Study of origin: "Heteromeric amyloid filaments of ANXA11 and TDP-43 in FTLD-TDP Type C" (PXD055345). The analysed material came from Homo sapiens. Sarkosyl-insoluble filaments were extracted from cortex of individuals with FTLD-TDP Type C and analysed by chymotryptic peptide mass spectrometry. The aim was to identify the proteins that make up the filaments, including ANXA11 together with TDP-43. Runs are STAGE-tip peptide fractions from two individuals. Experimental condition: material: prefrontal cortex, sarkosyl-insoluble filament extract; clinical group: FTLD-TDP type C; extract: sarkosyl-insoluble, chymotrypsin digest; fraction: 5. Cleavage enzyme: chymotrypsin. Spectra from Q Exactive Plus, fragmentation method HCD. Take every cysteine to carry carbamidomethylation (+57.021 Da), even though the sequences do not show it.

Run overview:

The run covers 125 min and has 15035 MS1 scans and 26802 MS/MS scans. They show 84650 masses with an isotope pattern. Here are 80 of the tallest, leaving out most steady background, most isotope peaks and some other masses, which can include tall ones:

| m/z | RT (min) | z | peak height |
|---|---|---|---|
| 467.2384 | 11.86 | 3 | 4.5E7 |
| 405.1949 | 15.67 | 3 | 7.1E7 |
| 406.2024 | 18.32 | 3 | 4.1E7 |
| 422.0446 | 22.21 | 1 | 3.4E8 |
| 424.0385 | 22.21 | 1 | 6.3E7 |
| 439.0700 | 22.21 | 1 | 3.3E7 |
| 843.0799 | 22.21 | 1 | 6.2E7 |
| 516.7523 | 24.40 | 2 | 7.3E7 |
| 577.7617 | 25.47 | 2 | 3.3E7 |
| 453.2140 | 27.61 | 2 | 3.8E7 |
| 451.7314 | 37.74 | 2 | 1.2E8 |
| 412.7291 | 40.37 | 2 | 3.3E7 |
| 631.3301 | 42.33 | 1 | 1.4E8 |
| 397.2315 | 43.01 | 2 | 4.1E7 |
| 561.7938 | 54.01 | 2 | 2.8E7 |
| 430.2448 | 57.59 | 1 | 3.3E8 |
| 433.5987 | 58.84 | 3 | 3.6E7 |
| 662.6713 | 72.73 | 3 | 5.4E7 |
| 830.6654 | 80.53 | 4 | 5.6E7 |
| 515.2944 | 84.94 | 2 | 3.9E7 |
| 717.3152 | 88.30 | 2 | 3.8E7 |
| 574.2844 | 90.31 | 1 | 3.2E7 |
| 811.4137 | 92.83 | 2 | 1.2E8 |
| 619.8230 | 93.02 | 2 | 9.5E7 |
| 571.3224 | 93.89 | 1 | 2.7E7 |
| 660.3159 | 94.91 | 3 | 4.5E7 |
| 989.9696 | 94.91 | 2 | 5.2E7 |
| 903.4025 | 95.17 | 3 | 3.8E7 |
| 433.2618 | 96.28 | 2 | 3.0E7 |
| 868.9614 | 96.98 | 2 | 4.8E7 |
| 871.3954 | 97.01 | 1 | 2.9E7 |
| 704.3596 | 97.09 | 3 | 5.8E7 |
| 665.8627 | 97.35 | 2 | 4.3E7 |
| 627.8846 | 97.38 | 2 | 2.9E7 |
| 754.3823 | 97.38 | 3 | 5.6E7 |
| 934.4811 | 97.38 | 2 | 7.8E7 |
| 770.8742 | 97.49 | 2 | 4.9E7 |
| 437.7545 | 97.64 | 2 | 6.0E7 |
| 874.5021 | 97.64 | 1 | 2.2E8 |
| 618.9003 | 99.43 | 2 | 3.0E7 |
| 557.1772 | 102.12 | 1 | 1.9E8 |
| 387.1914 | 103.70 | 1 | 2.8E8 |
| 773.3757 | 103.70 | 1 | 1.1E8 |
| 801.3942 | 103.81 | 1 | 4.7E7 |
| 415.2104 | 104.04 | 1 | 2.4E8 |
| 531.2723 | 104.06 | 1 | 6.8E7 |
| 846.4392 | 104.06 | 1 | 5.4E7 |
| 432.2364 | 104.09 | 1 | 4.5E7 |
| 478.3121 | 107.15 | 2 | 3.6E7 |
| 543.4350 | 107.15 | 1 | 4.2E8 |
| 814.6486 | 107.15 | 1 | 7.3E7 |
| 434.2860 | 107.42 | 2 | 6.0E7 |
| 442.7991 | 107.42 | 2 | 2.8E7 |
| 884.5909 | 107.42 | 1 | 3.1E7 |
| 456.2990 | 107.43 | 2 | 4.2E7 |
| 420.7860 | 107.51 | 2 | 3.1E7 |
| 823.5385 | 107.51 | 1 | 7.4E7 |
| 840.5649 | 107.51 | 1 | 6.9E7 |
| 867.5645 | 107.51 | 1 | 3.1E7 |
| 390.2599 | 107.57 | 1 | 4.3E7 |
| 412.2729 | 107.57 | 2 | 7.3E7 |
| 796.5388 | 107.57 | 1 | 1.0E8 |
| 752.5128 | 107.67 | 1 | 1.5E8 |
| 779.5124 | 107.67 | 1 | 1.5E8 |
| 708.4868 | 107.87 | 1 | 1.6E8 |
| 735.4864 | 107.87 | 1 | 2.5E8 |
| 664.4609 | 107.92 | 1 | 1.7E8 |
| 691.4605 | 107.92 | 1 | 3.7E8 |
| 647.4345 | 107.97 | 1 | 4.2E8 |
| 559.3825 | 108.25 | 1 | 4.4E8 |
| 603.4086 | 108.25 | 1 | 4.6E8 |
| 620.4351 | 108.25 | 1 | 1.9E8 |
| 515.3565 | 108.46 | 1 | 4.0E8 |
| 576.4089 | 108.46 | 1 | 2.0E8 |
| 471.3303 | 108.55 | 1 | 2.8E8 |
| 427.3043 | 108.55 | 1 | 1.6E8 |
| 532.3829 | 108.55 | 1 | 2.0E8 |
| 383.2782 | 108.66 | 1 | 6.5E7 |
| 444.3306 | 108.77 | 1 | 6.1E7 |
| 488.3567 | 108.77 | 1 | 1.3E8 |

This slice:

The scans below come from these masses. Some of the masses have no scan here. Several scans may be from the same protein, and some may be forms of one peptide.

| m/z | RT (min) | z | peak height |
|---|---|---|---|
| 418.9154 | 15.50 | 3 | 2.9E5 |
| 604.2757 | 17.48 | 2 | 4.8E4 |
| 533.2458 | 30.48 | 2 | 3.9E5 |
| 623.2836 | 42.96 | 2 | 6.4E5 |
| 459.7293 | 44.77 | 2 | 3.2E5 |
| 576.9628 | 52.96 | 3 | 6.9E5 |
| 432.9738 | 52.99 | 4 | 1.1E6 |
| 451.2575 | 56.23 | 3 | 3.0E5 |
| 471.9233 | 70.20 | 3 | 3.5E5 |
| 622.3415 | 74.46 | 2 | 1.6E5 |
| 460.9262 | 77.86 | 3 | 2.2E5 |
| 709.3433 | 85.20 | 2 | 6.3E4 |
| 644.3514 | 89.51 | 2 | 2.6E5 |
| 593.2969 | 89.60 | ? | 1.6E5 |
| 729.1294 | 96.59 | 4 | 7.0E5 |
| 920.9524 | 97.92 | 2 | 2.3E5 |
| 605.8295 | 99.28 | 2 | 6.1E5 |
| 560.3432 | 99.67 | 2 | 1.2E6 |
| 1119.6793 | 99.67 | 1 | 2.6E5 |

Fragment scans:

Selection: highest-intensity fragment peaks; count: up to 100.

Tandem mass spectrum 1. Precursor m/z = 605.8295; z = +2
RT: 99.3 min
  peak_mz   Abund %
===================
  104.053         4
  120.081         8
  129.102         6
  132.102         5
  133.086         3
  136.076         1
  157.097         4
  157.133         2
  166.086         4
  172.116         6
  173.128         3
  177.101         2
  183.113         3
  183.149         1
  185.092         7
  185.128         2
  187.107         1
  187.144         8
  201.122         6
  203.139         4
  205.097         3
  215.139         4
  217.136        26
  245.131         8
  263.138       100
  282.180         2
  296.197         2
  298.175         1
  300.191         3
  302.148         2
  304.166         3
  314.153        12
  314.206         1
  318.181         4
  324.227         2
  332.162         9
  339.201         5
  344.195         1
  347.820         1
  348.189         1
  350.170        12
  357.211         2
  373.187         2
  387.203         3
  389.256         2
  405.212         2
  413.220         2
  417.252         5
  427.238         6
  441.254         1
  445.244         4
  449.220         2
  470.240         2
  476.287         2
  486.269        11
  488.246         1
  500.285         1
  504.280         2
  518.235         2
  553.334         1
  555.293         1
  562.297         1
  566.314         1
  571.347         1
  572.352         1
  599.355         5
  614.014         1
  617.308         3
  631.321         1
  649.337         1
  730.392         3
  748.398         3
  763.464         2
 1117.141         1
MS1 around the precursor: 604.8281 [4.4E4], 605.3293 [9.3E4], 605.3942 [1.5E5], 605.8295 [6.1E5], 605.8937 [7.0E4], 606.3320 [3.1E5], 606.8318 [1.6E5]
Identified fragments:
166.086,y1
263.138,y2
350.170,y3
245.131,b2
332.162,b3
445.244,b4
748.398,b7
649.337,y6-H2O
314.153,b3-H2O
427.238,b4-H2O
730.392,b7-H2O
217.136,a2
304.166,a3
417.252,a4
129.102,int. VG-CO
157.097,int. VG
173.128,int. IS-CO
177.101,int. GF-CO
183.113,int. IS-H2O
185.092,int. SP
201.122,int. IS
205.097,int. GF
282.180,int. SIV-H2O
296.197,int. ISI-H2O
298.175,int. LSP
300.191,int. SIV
314.206,int. ISI
318.181,int. GFL
348.189,int. FLS
357.211,int. SIVG
405.212,int. GFLS
104.053,immonium M
120.081,immonium F
Best match: MISIVGFLSPF (99%)
Source protein: PRA1 family protein 3 (ARL6IP5, O75915)

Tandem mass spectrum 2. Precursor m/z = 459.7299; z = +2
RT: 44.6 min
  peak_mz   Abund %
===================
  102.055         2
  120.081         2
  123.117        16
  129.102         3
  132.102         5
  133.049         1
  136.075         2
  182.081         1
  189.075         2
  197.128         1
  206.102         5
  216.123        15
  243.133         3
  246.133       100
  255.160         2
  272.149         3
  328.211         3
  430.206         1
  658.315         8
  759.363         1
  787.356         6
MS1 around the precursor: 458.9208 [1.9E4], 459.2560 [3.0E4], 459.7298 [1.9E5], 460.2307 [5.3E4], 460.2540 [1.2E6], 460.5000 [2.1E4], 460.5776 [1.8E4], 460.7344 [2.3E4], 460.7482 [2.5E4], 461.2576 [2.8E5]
Identified fragments:
132.102,y1
430.206,b4
272.149,b5++
658.315,b6
787.356,b7
243.133,y2-H2O
759.363,a7
102.055,immonium E
Best match: SARDLDEL (90%)
Source protein: Matrin-3 (MATR3, P43243)

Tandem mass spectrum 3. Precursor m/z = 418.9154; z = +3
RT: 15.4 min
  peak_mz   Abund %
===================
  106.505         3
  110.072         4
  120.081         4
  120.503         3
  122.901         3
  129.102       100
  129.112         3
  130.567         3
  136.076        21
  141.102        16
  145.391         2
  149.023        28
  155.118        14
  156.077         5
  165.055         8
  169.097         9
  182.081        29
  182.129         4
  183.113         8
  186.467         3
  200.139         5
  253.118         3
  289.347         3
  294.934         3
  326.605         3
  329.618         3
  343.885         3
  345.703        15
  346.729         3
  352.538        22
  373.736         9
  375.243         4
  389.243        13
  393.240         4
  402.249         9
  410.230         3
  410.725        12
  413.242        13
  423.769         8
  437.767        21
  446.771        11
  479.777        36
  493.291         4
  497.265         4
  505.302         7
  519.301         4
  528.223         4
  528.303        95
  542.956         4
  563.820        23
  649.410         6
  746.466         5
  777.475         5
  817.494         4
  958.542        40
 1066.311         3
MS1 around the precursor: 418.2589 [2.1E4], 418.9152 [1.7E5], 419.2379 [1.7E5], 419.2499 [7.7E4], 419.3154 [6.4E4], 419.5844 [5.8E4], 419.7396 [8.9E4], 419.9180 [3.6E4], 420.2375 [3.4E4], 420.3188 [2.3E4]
Identified fragments:
182.081,y1
253.118,y2
958.542,y9
479.777,y9++
528.303,y10++
352.538,y10+++
563.820,y11++
200.139,b2
182.129,b2-H2O
183.113,b2-NH3
413.242,precursor-NH3+++
141.102,int. AP-CO
169.097,int. AP
519.301,int. PPARP
649.410,int. PARPVK
129.112,immonium R
136.076,immonium Y
Best match: KAPPARPVKGAY (99%)
Source protein: KH domain-containing, RNA-binding, signal transduction-associated protein 1 (KHDRBS1, Q07666)

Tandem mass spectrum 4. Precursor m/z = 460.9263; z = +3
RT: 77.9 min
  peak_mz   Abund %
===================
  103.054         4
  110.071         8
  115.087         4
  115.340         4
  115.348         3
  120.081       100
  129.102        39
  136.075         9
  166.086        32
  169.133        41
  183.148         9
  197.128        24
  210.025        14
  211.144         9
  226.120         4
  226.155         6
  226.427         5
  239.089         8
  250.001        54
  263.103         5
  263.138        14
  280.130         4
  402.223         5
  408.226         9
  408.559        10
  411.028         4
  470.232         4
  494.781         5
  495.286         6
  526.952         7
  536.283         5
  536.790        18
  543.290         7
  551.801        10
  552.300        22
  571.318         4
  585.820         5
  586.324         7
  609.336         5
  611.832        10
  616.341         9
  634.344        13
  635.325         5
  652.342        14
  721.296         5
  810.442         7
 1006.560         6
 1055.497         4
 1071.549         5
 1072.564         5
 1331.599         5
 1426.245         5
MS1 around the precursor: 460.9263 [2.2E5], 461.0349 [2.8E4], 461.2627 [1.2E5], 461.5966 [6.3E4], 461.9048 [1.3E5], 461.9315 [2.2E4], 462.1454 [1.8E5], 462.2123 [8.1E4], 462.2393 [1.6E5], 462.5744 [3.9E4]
Identified fragments:
166.086,y1
280.130,y2
652.342,y5
1071.549,y8
536.283,y8++
585.820,y9++
634.344,y10++
211.144,b2
263.103,y2-NH3
635.325,y5-NH3
183.148,a2
616.341,int. PVKQY
120.081,immonium F
136.075,immonium Y
Best match: IPVKQYPKFNF (99%)
Source protein: KH domain-containing, RNA-binding, signal transduction-associated protein 1 (KHDRBS1, Q07666) (or a close relative)

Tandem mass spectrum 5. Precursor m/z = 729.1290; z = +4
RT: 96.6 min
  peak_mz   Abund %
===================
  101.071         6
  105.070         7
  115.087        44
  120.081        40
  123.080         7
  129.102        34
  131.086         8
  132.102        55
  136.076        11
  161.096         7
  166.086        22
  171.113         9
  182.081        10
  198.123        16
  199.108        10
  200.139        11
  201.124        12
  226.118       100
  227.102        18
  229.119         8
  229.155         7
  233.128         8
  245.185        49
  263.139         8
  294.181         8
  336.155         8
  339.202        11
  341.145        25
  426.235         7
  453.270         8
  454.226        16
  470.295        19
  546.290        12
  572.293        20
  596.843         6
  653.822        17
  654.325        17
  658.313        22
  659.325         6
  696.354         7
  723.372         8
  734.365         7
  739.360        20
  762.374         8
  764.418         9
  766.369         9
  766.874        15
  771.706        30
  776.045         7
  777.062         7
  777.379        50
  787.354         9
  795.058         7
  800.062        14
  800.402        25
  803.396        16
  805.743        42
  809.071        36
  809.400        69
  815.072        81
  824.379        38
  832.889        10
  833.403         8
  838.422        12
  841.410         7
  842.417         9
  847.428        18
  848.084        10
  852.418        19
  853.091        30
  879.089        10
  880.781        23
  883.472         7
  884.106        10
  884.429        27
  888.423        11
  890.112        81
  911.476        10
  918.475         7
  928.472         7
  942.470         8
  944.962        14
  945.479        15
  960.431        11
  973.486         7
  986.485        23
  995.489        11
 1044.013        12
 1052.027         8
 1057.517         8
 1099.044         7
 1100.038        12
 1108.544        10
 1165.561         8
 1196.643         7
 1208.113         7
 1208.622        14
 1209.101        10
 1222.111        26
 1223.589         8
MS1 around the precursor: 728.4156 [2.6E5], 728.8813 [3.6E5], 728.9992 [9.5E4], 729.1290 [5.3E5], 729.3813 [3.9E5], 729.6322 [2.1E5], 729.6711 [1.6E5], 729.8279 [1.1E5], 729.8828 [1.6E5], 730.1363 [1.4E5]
Identified fragments:
132.102,y1
245.185,y2
470.295,y4
658.313,b6
787.354,b7
572.293,b10++
653.822,b11++
766.874,b13++
824.379,b14++
888.423,b15++
944.962,b16++
995.489,b17++
1044.013,b18++
696.354,b18+++
1108.544,b19++
739.360,b19+++
1165.561,b20++
777.379,b20+++
1222.111,b21++
815.072,b21+++
847.428,b22+++
890.112,b23+++
453.270,y4-NH3
263.139,b5-H2O++
986.485,b17-H2O++
1100.038,b19-NH3++
339.202,int. LPQ
341.145,int. PEN
454.226,int. PENL
101.071,immonium Q
136.076,immonium Y
654.325,b11++ iso1
Best match: SARDLDELSRYPEDKITPENLPQIL selected as M+1 (98%)
Source protein: Matrin-3 (MATR3, P43243)

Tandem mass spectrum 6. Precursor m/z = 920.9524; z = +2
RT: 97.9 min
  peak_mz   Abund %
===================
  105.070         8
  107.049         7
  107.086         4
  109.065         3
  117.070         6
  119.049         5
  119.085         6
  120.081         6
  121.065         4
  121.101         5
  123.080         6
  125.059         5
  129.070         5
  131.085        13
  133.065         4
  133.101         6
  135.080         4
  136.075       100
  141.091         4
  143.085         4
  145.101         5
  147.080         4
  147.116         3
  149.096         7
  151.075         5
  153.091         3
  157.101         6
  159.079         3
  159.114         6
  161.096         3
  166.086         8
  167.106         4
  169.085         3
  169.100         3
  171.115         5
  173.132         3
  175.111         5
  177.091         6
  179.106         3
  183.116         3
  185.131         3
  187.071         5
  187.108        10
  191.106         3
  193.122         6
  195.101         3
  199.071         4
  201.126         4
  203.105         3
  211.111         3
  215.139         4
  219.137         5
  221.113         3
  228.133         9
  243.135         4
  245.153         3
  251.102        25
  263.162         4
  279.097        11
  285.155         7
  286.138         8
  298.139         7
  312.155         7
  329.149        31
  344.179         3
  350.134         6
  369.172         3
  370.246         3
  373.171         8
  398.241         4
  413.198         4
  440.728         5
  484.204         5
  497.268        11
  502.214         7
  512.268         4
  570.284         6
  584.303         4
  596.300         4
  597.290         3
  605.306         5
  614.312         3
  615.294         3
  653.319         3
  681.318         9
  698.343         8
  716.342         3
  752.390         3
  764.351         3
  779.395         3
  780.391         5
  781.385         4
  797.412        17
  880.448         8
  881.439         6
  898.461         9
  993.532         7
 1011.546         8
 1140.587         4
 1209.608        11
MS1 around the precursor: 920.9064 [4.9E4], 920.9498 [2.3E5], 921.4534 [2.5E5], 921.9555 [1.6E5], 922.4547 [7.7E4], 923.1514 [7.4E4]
Identified fragments:
166.086,y1
329.149,y2
228.133,b2
285.155,b3
398.241,b4
584.303,b6
698.343,b7
797.412,b8
898.461,b9
1011.546,b10
1140.587,b11
681.318,b7-NH3
780.391,b8-NH3
880.448,b9-H2O
881.439,b9-NH3
993.532,b10-H2O
1209.608,b12-H2O
370.246,a4
159.114,int. SV-CO
187.071,int. GE
187.108,int. SV
215.139,int. TI
243.135,int. IE
251.102,int. DY-CO
279.097,int. DY
286.138,int. VAD
344.179,int. TIE
350.134,int. ADY
373.171,int. SVAD
120.081,immonium F
136.075,immonium Y
Best match: VQGLGENVTIESVADYF (99%)
Source protein: RNA-binding protein FUS (FUS, P35637)

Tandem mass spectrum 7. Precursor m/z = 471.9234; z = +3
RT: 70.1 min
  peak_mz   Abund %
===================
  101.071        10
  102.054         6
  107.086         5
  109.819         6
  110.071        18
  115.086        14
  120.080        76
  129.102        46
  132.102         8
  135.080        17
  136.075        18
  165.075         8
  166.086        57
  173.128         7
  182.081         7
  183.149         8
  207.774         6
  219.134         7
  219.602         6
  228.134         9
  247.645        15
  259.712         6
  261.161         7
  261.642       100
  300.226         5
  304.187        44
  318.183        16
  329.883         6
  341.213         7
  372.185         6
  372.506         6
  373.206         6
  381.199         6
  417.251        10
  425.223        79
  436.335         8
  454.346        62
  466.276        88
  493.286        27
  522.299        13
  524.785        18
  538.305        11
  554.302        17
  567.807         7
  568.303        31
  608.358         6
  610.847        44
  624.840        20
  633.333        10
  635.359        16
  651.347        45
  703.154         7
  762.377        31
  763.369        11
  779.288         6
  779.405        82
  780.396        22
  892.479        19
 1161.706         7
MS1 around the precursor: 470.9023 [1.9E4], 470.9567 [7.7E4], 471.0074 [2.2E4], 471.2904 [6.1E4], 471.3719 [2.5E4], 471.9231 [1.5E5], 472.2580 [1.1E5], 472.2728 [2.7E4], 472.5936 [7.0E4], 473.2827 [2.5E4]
Identified fragments:
166.086,y1
522.299,y4
651.347,y5
779.405,y6
425.223,b5
261.642,b6++
635.359,b7
318.183,b7++
892.479,b9
524.785,b10++
568.303,b11++
624.840,b12++
261.161,y2-H2O
633.333,y5-H2O
762.377,y6-NH3
381.199,y6-H2O++
373.206,b8-H2O++
101.071,immonium Q
102.054,immonium E
120.080,immonium F
Best match: GRGPGPLQERSLF (99%)
Source protein: Matrin-3 (MATR3, P43243)

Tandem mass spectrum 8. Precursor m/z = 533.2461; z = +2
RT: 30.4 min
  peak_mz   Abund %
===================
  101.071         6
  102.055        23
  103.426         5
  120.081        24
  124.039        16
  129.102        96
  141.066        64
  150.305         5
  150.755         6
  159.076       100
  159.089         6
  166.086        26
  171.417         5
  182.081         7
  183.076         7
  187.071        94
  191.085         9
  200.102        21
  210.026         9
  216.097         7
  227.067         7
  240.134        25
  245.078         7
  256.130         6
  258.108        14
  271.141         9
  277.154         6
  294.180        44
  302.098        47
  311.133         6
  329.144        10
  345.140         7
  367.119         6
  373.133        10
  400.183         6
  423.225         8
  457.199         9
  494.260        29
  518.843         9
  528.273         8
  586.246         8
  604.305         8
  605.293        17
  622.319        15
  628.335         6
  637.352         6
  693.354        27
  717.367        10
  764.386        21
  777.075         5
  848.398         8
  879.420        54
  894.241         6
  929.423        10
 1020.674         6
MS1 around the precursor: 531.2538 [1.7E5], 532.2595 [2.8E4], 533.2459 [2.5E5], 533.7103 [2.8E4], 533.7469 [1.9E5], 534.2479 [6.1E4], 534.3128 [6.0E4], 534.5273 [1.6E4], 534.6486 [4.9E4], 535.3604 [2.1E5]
Identified fragments:
166.086,y1
294.180,y2
423.225,y3
494.260,y4
622.319,y5
693.354,y6
764.386,y7
879.420,y8
187.071,b2
302.098,b3
373.133,b4
277.154,y2-NH3
604.305,y5-H2O
605.293,y5-NH3
159.076,a2
345.140,a4
200.102,int. AQ
227.067,int. ED-H2O
245.078,int. ED
258.108,int. DAA
271.141,int. AAQ
311.133,int. QAE-H2O
329.144,int. QAE
400.183,int. AQAE
101.071,immonium Q
102.055,immonium E
120.081,immonium F
Best match: GEDAAQAEKF (99%)
Source protein: Caveolae-associated protein 2 (CAVIN2, O95810)

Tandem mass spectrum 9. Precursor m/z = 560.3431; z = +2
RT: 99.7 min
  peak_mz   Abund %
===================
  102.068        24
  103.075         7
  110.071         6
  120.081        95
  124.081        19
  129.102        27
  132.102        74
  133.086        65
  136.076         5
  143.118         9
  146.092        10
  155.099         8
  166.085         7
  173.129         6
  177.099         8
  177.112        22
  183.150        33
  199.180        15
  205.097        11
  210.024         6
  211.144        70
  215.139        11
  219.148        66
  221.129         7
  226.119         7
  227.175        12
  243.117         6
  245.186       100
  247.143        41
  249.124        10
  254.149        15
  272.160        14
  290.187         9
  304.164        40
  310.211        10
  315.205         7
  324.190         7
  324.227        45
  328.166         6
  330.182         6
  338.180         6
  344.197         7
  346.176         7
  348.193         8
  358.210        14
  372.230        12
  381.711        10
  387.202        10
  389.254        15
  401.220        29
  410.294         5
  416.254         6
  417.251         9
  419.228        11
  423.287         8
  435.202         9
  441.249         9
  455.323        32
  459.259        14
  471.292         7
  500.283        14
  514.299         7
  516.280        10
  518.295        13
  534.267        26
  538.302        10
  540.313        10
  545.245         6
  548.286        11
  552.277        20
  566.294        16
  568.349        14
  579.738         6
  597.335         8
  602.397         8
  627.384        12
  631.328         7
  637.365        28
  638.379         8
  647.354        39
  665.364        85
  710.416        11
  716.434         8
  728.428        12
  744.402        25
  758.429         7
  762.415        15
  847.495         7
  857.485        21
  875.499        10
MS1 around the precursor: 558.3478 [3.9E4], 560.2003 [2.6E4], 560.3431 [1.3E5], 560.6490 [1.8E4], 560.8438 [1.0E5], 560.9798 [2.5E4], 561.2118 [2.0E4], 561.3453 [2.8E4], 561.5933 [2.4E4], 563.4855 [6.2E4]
Identified fragments:
132.102,y1
245.186,y2
455.323,y4
602.397,y5
247.143,b2
304.164,b3
417.251,b4
518.295,b5
665.364,b6
762.415,b7
875.499,b8
227.175,y2-H2O
500.283,b5-H2O
647.354,b6-H2O
744.402,b7-H2O
857.485,b8-H2O
219.148,a2
389.254,a4
637.365,a6
183.150,int. PL-CO
205.097,int. FG
211.144,int. PL
215.139,int. IT
221.129,int. TF-CO
249.124,int. TF
254.149,int. GIT-H2O
272.160,int. GIT
324.227,int. PLL
328.166,int. TFP-H2O
346.176,int. TFP
358.210,int. FPL
419.228,int. FGIT
459.259,int. ITFP
471.292,int. FPLL
120.081,immonium F
Best match: VFGITFPLLL (99%)
Source protein: PRA1 family protein 3 (ARL6IP5, O75915)

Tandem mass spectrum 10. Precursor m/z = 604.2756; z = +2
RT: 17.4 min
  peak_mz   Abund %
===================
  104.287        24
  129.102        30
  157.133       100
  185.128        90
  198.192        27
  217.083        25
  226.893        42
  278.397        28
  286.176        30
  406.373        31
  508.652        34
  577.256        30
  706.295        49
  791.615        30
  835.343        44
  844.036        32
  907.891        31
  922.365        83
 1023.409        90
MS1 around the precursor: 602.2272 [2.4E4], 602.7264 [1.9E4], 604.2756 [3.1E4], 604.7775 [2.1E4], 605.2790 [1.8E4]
Identified fragments:
577.256,y5
706.295,y6
835.343,y7
922.365,y8
1023.409,y9
185.128,b2
286.176,b3
157.133,a2
217.083,int. SE
Best match: ALTSEEAERSD (99%)
Source protein: Caveolae-associated protein 2 (CAVIN2, O95810)

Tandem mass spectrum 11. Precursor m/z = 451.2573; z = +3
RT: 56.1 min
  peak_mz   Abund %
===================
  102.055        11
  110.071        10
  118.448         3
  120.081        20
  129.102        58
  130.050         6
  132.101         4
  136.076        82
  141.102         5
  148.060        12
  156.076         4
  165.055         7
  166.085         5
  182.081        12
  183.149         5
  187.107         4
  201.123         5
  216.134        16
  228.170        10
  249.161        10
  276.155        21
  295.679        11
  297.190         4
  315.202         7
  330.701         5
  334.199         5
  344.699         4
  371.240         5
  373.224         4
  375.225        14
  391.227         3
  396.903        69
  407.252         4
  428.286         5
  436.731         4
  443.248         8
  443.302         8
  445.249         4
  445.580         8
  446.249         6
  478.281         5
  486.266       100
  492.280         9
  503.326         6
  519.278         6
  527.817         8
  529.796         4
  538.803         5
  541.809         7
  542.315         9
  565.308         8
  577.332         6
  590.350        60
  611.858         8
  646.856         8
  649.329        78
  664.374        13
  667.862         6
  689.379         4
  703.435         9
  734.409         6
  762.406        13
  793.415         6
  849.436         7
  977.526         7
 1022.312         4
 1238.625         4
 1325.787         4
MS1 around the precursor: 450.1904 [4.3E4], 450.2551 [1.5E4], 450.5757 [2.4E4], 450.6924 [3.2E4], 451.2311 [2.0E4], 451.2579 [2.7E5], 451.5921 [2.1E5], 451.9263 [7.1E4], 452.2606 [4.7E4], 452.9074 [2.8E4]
Identified fragments:
148.060,y1
276.155,y2
375.225,y3
590.350,y5
295.679,y5++
703.435,y6
371.240,b3
486.266,b4
649.329,b5
762.406,b6
849.436,b7
538.803,b9++
130.050,y1-H2O
529.796,b9-H2O++
445.249,precursor-H2O+++
445.580,precursor-NH3+++
201.123,int. IS
216.134,int. SK
228.170,int. KV
297.190,int. SKV-H2O
315.202,int. SKV
428.286,int. ISKV
492.280,int. YISK
102.055,immonium E
136.076,immonium Y
Best match: RLTDYISKVKE (99%)
Source protein: PRA1 family protein 3 (ARL6IP5, O75915)

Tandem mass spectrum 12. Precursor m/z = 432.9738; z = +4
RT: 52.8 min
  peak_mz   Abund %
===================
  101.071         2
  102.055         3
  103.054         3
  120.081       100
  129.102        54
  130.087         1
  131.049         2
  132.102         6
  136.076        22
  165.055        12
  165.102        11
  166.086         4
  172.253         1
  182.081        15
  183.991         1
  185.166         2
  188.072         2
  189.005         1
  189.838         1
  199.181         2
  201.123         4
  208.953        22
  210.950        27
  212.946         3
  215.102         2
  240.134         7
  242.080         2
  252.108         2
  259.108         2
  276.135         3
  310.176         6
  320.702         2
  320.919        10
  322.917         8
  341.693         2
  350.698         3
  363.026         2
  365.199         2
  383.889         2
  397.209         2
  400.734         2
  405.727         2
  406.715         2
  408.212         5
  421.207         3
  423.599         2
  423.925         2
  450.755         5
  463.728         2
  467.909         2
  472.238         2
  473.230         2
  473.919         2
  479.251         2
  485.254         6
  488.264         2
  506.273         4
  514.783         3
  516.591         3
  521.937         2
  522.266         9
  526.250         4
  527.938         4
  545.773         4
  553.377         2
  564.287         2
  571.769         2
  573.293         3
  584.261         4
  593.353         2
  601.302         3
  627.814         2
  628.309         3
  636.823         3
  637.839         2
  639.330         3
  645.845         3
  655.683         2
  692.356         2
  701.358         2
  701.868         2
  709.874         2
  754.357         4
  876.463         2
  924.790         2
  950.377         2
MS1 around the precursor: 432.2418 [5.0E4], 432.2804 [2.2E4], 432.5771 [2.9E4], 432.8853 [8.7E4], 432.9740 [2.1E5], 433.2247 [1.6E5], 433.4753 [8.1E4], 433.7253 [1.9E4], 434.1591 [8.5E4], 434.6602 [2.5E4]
Identified fragments:
182.081,y1
310.176,y2
526.250,y4
639.330,y5
754.357,y6
485.254,y12+++
527.938,y13+++
276.135,b2
876.463,b7
488.264,b8++
545.773,b9++
645.845,b11++
421.207,y3-H2O
259.108,b2-NH3
472.238,b4-NH3
479.251,b8-H2O++
636.823,b11-H2O++
701.358,b12-H2O++
473.230,int. GRCV
101.071,immonium Q
102.055,immonium E
120.081,immonium F
136.076,immonium Y
Best match: FQGRCVKVDLSEKY (99%)
Source protein: Matrin-3 (MATR3, P43243)

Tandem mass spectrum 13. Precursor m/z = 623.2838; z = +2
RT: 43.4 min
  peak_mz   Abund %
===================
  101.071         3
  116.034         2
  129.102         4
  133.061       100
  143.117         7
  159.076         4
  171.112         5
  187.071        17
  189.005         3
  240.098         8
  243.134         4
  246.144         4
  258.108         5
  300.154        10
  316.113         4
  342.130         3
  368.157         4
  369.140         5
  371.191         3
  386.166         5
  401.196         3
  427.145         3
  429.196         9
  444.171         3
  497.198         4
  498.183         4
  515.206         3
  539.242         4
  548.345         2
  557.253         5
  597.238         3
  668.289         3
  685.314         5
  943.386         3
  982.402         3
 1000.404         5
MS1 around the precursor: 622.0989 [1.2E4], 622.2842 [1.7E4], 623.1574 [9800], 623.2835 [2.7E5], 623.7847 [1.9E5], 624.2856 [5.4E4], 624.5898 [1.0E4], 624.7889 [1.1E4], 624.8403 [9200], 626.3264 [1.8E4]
Identified fragments:
133.061,y1
246.144,y2
187.071,b2
300.154,b3
429.196,b4
557.253,b5
685.314,b6
943.386,b8
1000.404,b9
116.034,y1-NH3
539.242,b5-H2O
668.289,b6-NH3
982.402,b9-H2O
159.076,a2
143.117,int. GI-CO
171.112,int. GI
240.098,int. EQ-H2O
243.134,int. LE
258.108,int. EQ
316.113,int. EEG
368.157,int. EQQ-H2O
371.191,int. LEQ
386.166,int. EQQ
444.171,int. QEEG
515.206,int. EQQE
101.071,immonium Q
Best match: DALEQQEEGIN (99%)
Source protein: PRA1 family protein 3 (ARL6IP5, O75915)

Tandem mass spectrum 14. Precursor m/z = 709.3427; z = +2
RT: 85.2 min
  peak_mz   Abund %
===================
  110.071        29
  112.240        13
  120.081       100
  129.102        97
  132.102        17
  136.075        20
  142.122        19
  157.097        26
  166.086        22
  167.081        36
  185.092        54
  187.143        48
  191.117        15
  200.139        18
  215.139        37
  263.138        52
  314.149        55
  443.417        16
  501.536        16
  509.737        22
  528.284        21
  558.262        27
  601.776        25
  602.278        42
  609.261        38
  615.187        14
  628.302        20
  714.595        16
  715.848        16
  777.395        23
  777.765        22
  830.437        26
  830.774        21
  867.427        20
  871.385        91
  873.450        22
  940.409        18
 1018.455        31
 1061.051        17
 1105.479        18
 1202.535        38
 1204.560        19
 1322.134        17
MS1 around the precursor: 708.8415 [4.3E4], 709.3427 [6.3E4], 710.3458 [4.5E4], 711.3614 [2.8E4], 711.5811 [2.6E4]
Identified fragments:
166.086,y1
263.138,y2
558.262,y5
871.385,y8
1018.455,y9
509.737,y9++
1105.479,y10
1202.535,y11
601.776,y11++
215.139,b2
528.284,b5-H2O
187.143,a2
157.097,int. PS-CO
167.081,int. PS-H2O
185.092,int. PS
609.261,int. PTDGTH
110.071,immonium H
120.081,immonium F
602.278,y11++ iso1
Best match: ITPSFPTDGTHPF selected as M+1 (99%)
Source protein: Glutamate receptor 2 (GRIA2, P42262)

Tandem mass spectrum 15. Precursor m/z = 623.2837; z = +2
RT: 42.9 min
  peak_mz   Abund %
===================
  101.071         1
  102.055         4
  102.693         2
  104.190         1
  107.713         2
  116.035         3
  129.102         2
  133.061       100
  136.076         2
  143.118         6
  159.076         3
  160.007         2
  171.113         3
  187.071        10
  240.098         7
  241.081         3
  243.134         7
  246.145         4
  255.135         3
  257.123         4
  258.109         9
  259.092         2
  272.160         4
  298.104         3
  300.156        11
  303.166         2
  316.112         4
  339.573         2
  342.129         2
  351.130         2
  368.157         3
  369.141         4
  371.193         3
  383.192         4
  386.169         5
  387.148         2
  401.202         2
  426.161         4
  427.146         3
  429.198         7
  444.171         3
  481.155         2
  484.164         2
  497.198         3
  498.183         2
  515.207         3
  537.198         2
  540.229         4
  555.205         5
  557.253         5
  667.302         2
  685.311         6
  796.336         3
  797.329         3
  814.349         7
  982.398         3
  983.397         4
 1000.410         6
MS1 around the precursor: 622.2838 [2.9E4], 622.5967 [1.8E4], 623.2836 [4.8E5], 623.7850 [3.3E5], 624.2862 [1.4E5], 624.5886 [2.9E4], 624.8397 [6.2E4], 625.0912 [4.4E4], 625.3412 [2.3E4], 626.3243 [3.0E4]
Same precursor as scan 13. The peaks in common include that scan's b2, b3, b4, b5, b6, b9, y1 and y2.
Identified fragments:
133.061,y1
246.145,y2
303.166,y3
187.071,b2
300.156,b3
429.198,b4
557.253,b5
685.311,b6
814.349,b7
1000.410,b9
116.035,y1-NH3
540.229,b5-NH3
667.302,b6-H2O
796.336,b7-H2O
797.329,b7-NH3
982.398,b9-H2O
983.397,b9-NH3
159.076,a2
272.160,a3
401.202,a4
143.118,int. GI-CO
171.113,int. GI
240.098,int. EQ-H2O
241.081,int. EE-H2O
243.134,int. LE
257.123,int. QQ
258.109,int. EQ
259.092,int. EE
298.104,int. EEG-H2O
316.112,int. EEG
368.157,int. EQQ-H2O
369.141,int. QEE-H2O
371.193,int. LEQ
386.169,int. EQQ
387.148,int. QEE
444.171,int. QEEG
515.207,int. EQQE
101.071,immonium Q
102.055,immonium E
Best match: DALEQQEEGIN (99%)
Source protein: PRA1 family protein 3 (ARL6IP5, O75915)

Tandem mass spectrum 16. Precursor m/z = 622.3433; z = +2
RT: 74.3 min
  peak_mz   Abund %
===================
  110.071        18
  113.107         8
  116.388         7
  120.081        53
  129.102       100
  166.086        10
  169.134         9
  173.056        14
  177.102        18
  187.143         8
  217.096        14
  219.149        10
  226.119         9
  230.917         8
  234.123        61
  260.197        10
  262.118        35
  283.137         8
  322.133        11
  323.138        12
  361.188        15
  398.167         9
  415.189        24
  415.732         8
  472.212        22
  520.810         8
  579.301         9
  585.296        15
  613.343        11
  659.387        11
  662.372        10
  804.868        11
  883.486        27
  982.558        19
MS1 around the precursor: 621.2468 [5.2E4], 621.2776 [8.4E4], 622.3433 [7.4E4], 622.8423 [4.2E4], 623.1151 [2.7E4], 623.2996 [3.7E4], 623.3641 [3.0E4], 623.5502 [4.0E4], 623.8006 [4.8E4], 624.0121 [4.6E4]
Identified fragments:
415.189,y4
472.212,y5
585.296,y6
883.486,y9
982.558,y10
262.118,b2
361.188,b3
659.387,b6
173.056,y2-NH3
398.167,y4-NH3
234.123,a2
613.343,precursor-H2O++
226.119,int. PQ
283.137,int. GPQ
120.081,immonium F
Best match: NFVGKILGPQGN (90%)
Source protein: KH domain-containing, RNA-binding, signal transduction-associated protein 1 (KHDRBS1, Q07666)

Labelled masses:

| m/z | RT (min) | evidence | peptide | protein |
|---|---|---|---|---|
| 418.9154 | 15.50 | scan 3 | KAPPARPVKGAY | KHDRBS1 |
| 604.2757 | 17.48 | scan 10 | ALTSEEAERSD | CAVIN2 |
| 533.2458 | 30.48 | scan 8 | GEDAAQAEKF | CAVIN2 |
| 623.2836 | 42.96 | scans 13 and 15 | DALEQQEEGIN | ARL6IP5 |
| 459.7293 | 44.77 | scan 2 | SARDLDEL | MATR3 |
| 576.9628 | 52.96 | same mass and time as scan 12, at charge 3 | FQGRCVKVDLSEKY | MATR3 |
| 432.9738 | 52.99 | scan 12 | FQGRCVKVDLSEKY | MATR3 |
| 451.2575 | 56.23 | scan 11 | RLTDYISKVKE | ARL6IP5 |
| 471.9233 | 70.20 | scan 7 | GRGPGPLQERSLF | MATR3 |
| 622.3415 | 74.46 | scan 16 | NFVGKILGPQGN | KHDRBS1 |
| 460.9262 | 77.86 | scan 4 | IPVKQYPKFNF | KHDRBS1 (or a close relative) |
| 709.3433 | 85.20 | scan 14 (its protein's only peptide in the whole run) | ITPSFPTDGTHPF selected as M+1 | GRIA2 (rests on one peptide) |
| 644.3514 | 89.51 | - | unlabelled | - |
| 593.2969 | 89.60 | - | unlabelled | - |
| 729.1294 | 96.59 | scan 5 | SARDLDELSRYPEDKITPENLPQIL selected as M+1 | MATR3 |
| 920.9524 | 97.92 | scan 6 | VQGLGENVTIESVADYF | FUS |
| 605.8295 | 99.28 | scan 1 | MISIVGFLSPF | ARL6IP5 |
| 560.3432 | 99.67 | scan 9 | VFGITFPLLL | ARL6IP5 |
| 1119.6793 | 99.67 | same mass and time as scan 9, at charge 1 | VFGITFPLLL | ARL6IP5 |

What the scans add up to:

- Scans 1, 9, 11, 13 and 15: 4 peptides of PRA1 family protein 3 (ARL6IP5, O75915). These scans cover residues 54-64, 123-132 and 167-188 of its 188 residues.
- Scans 2, 5, 7 and 12: 4 peptides of Matrin-3 (MATR3, P43243). These scans cover residues 118-142, 254-266 and 559-572 of its 847 residues.
- Scans 3, 4 and 16: 3 peptides of KH domain-containing, RNA-binding, signal transduction-associated protein 1 (KHDRBS1, Q07666). These scans cover residues 162-182 and 424-435 of its 443 residues. 1 of the peptides could also come from a close relative.
- Scans 8 and 10: 2 peptides of Caveolae-associated protein 2 (CAVIN2, O95810). These scans cover residues 2-11 and 400-410 of its 425 residues.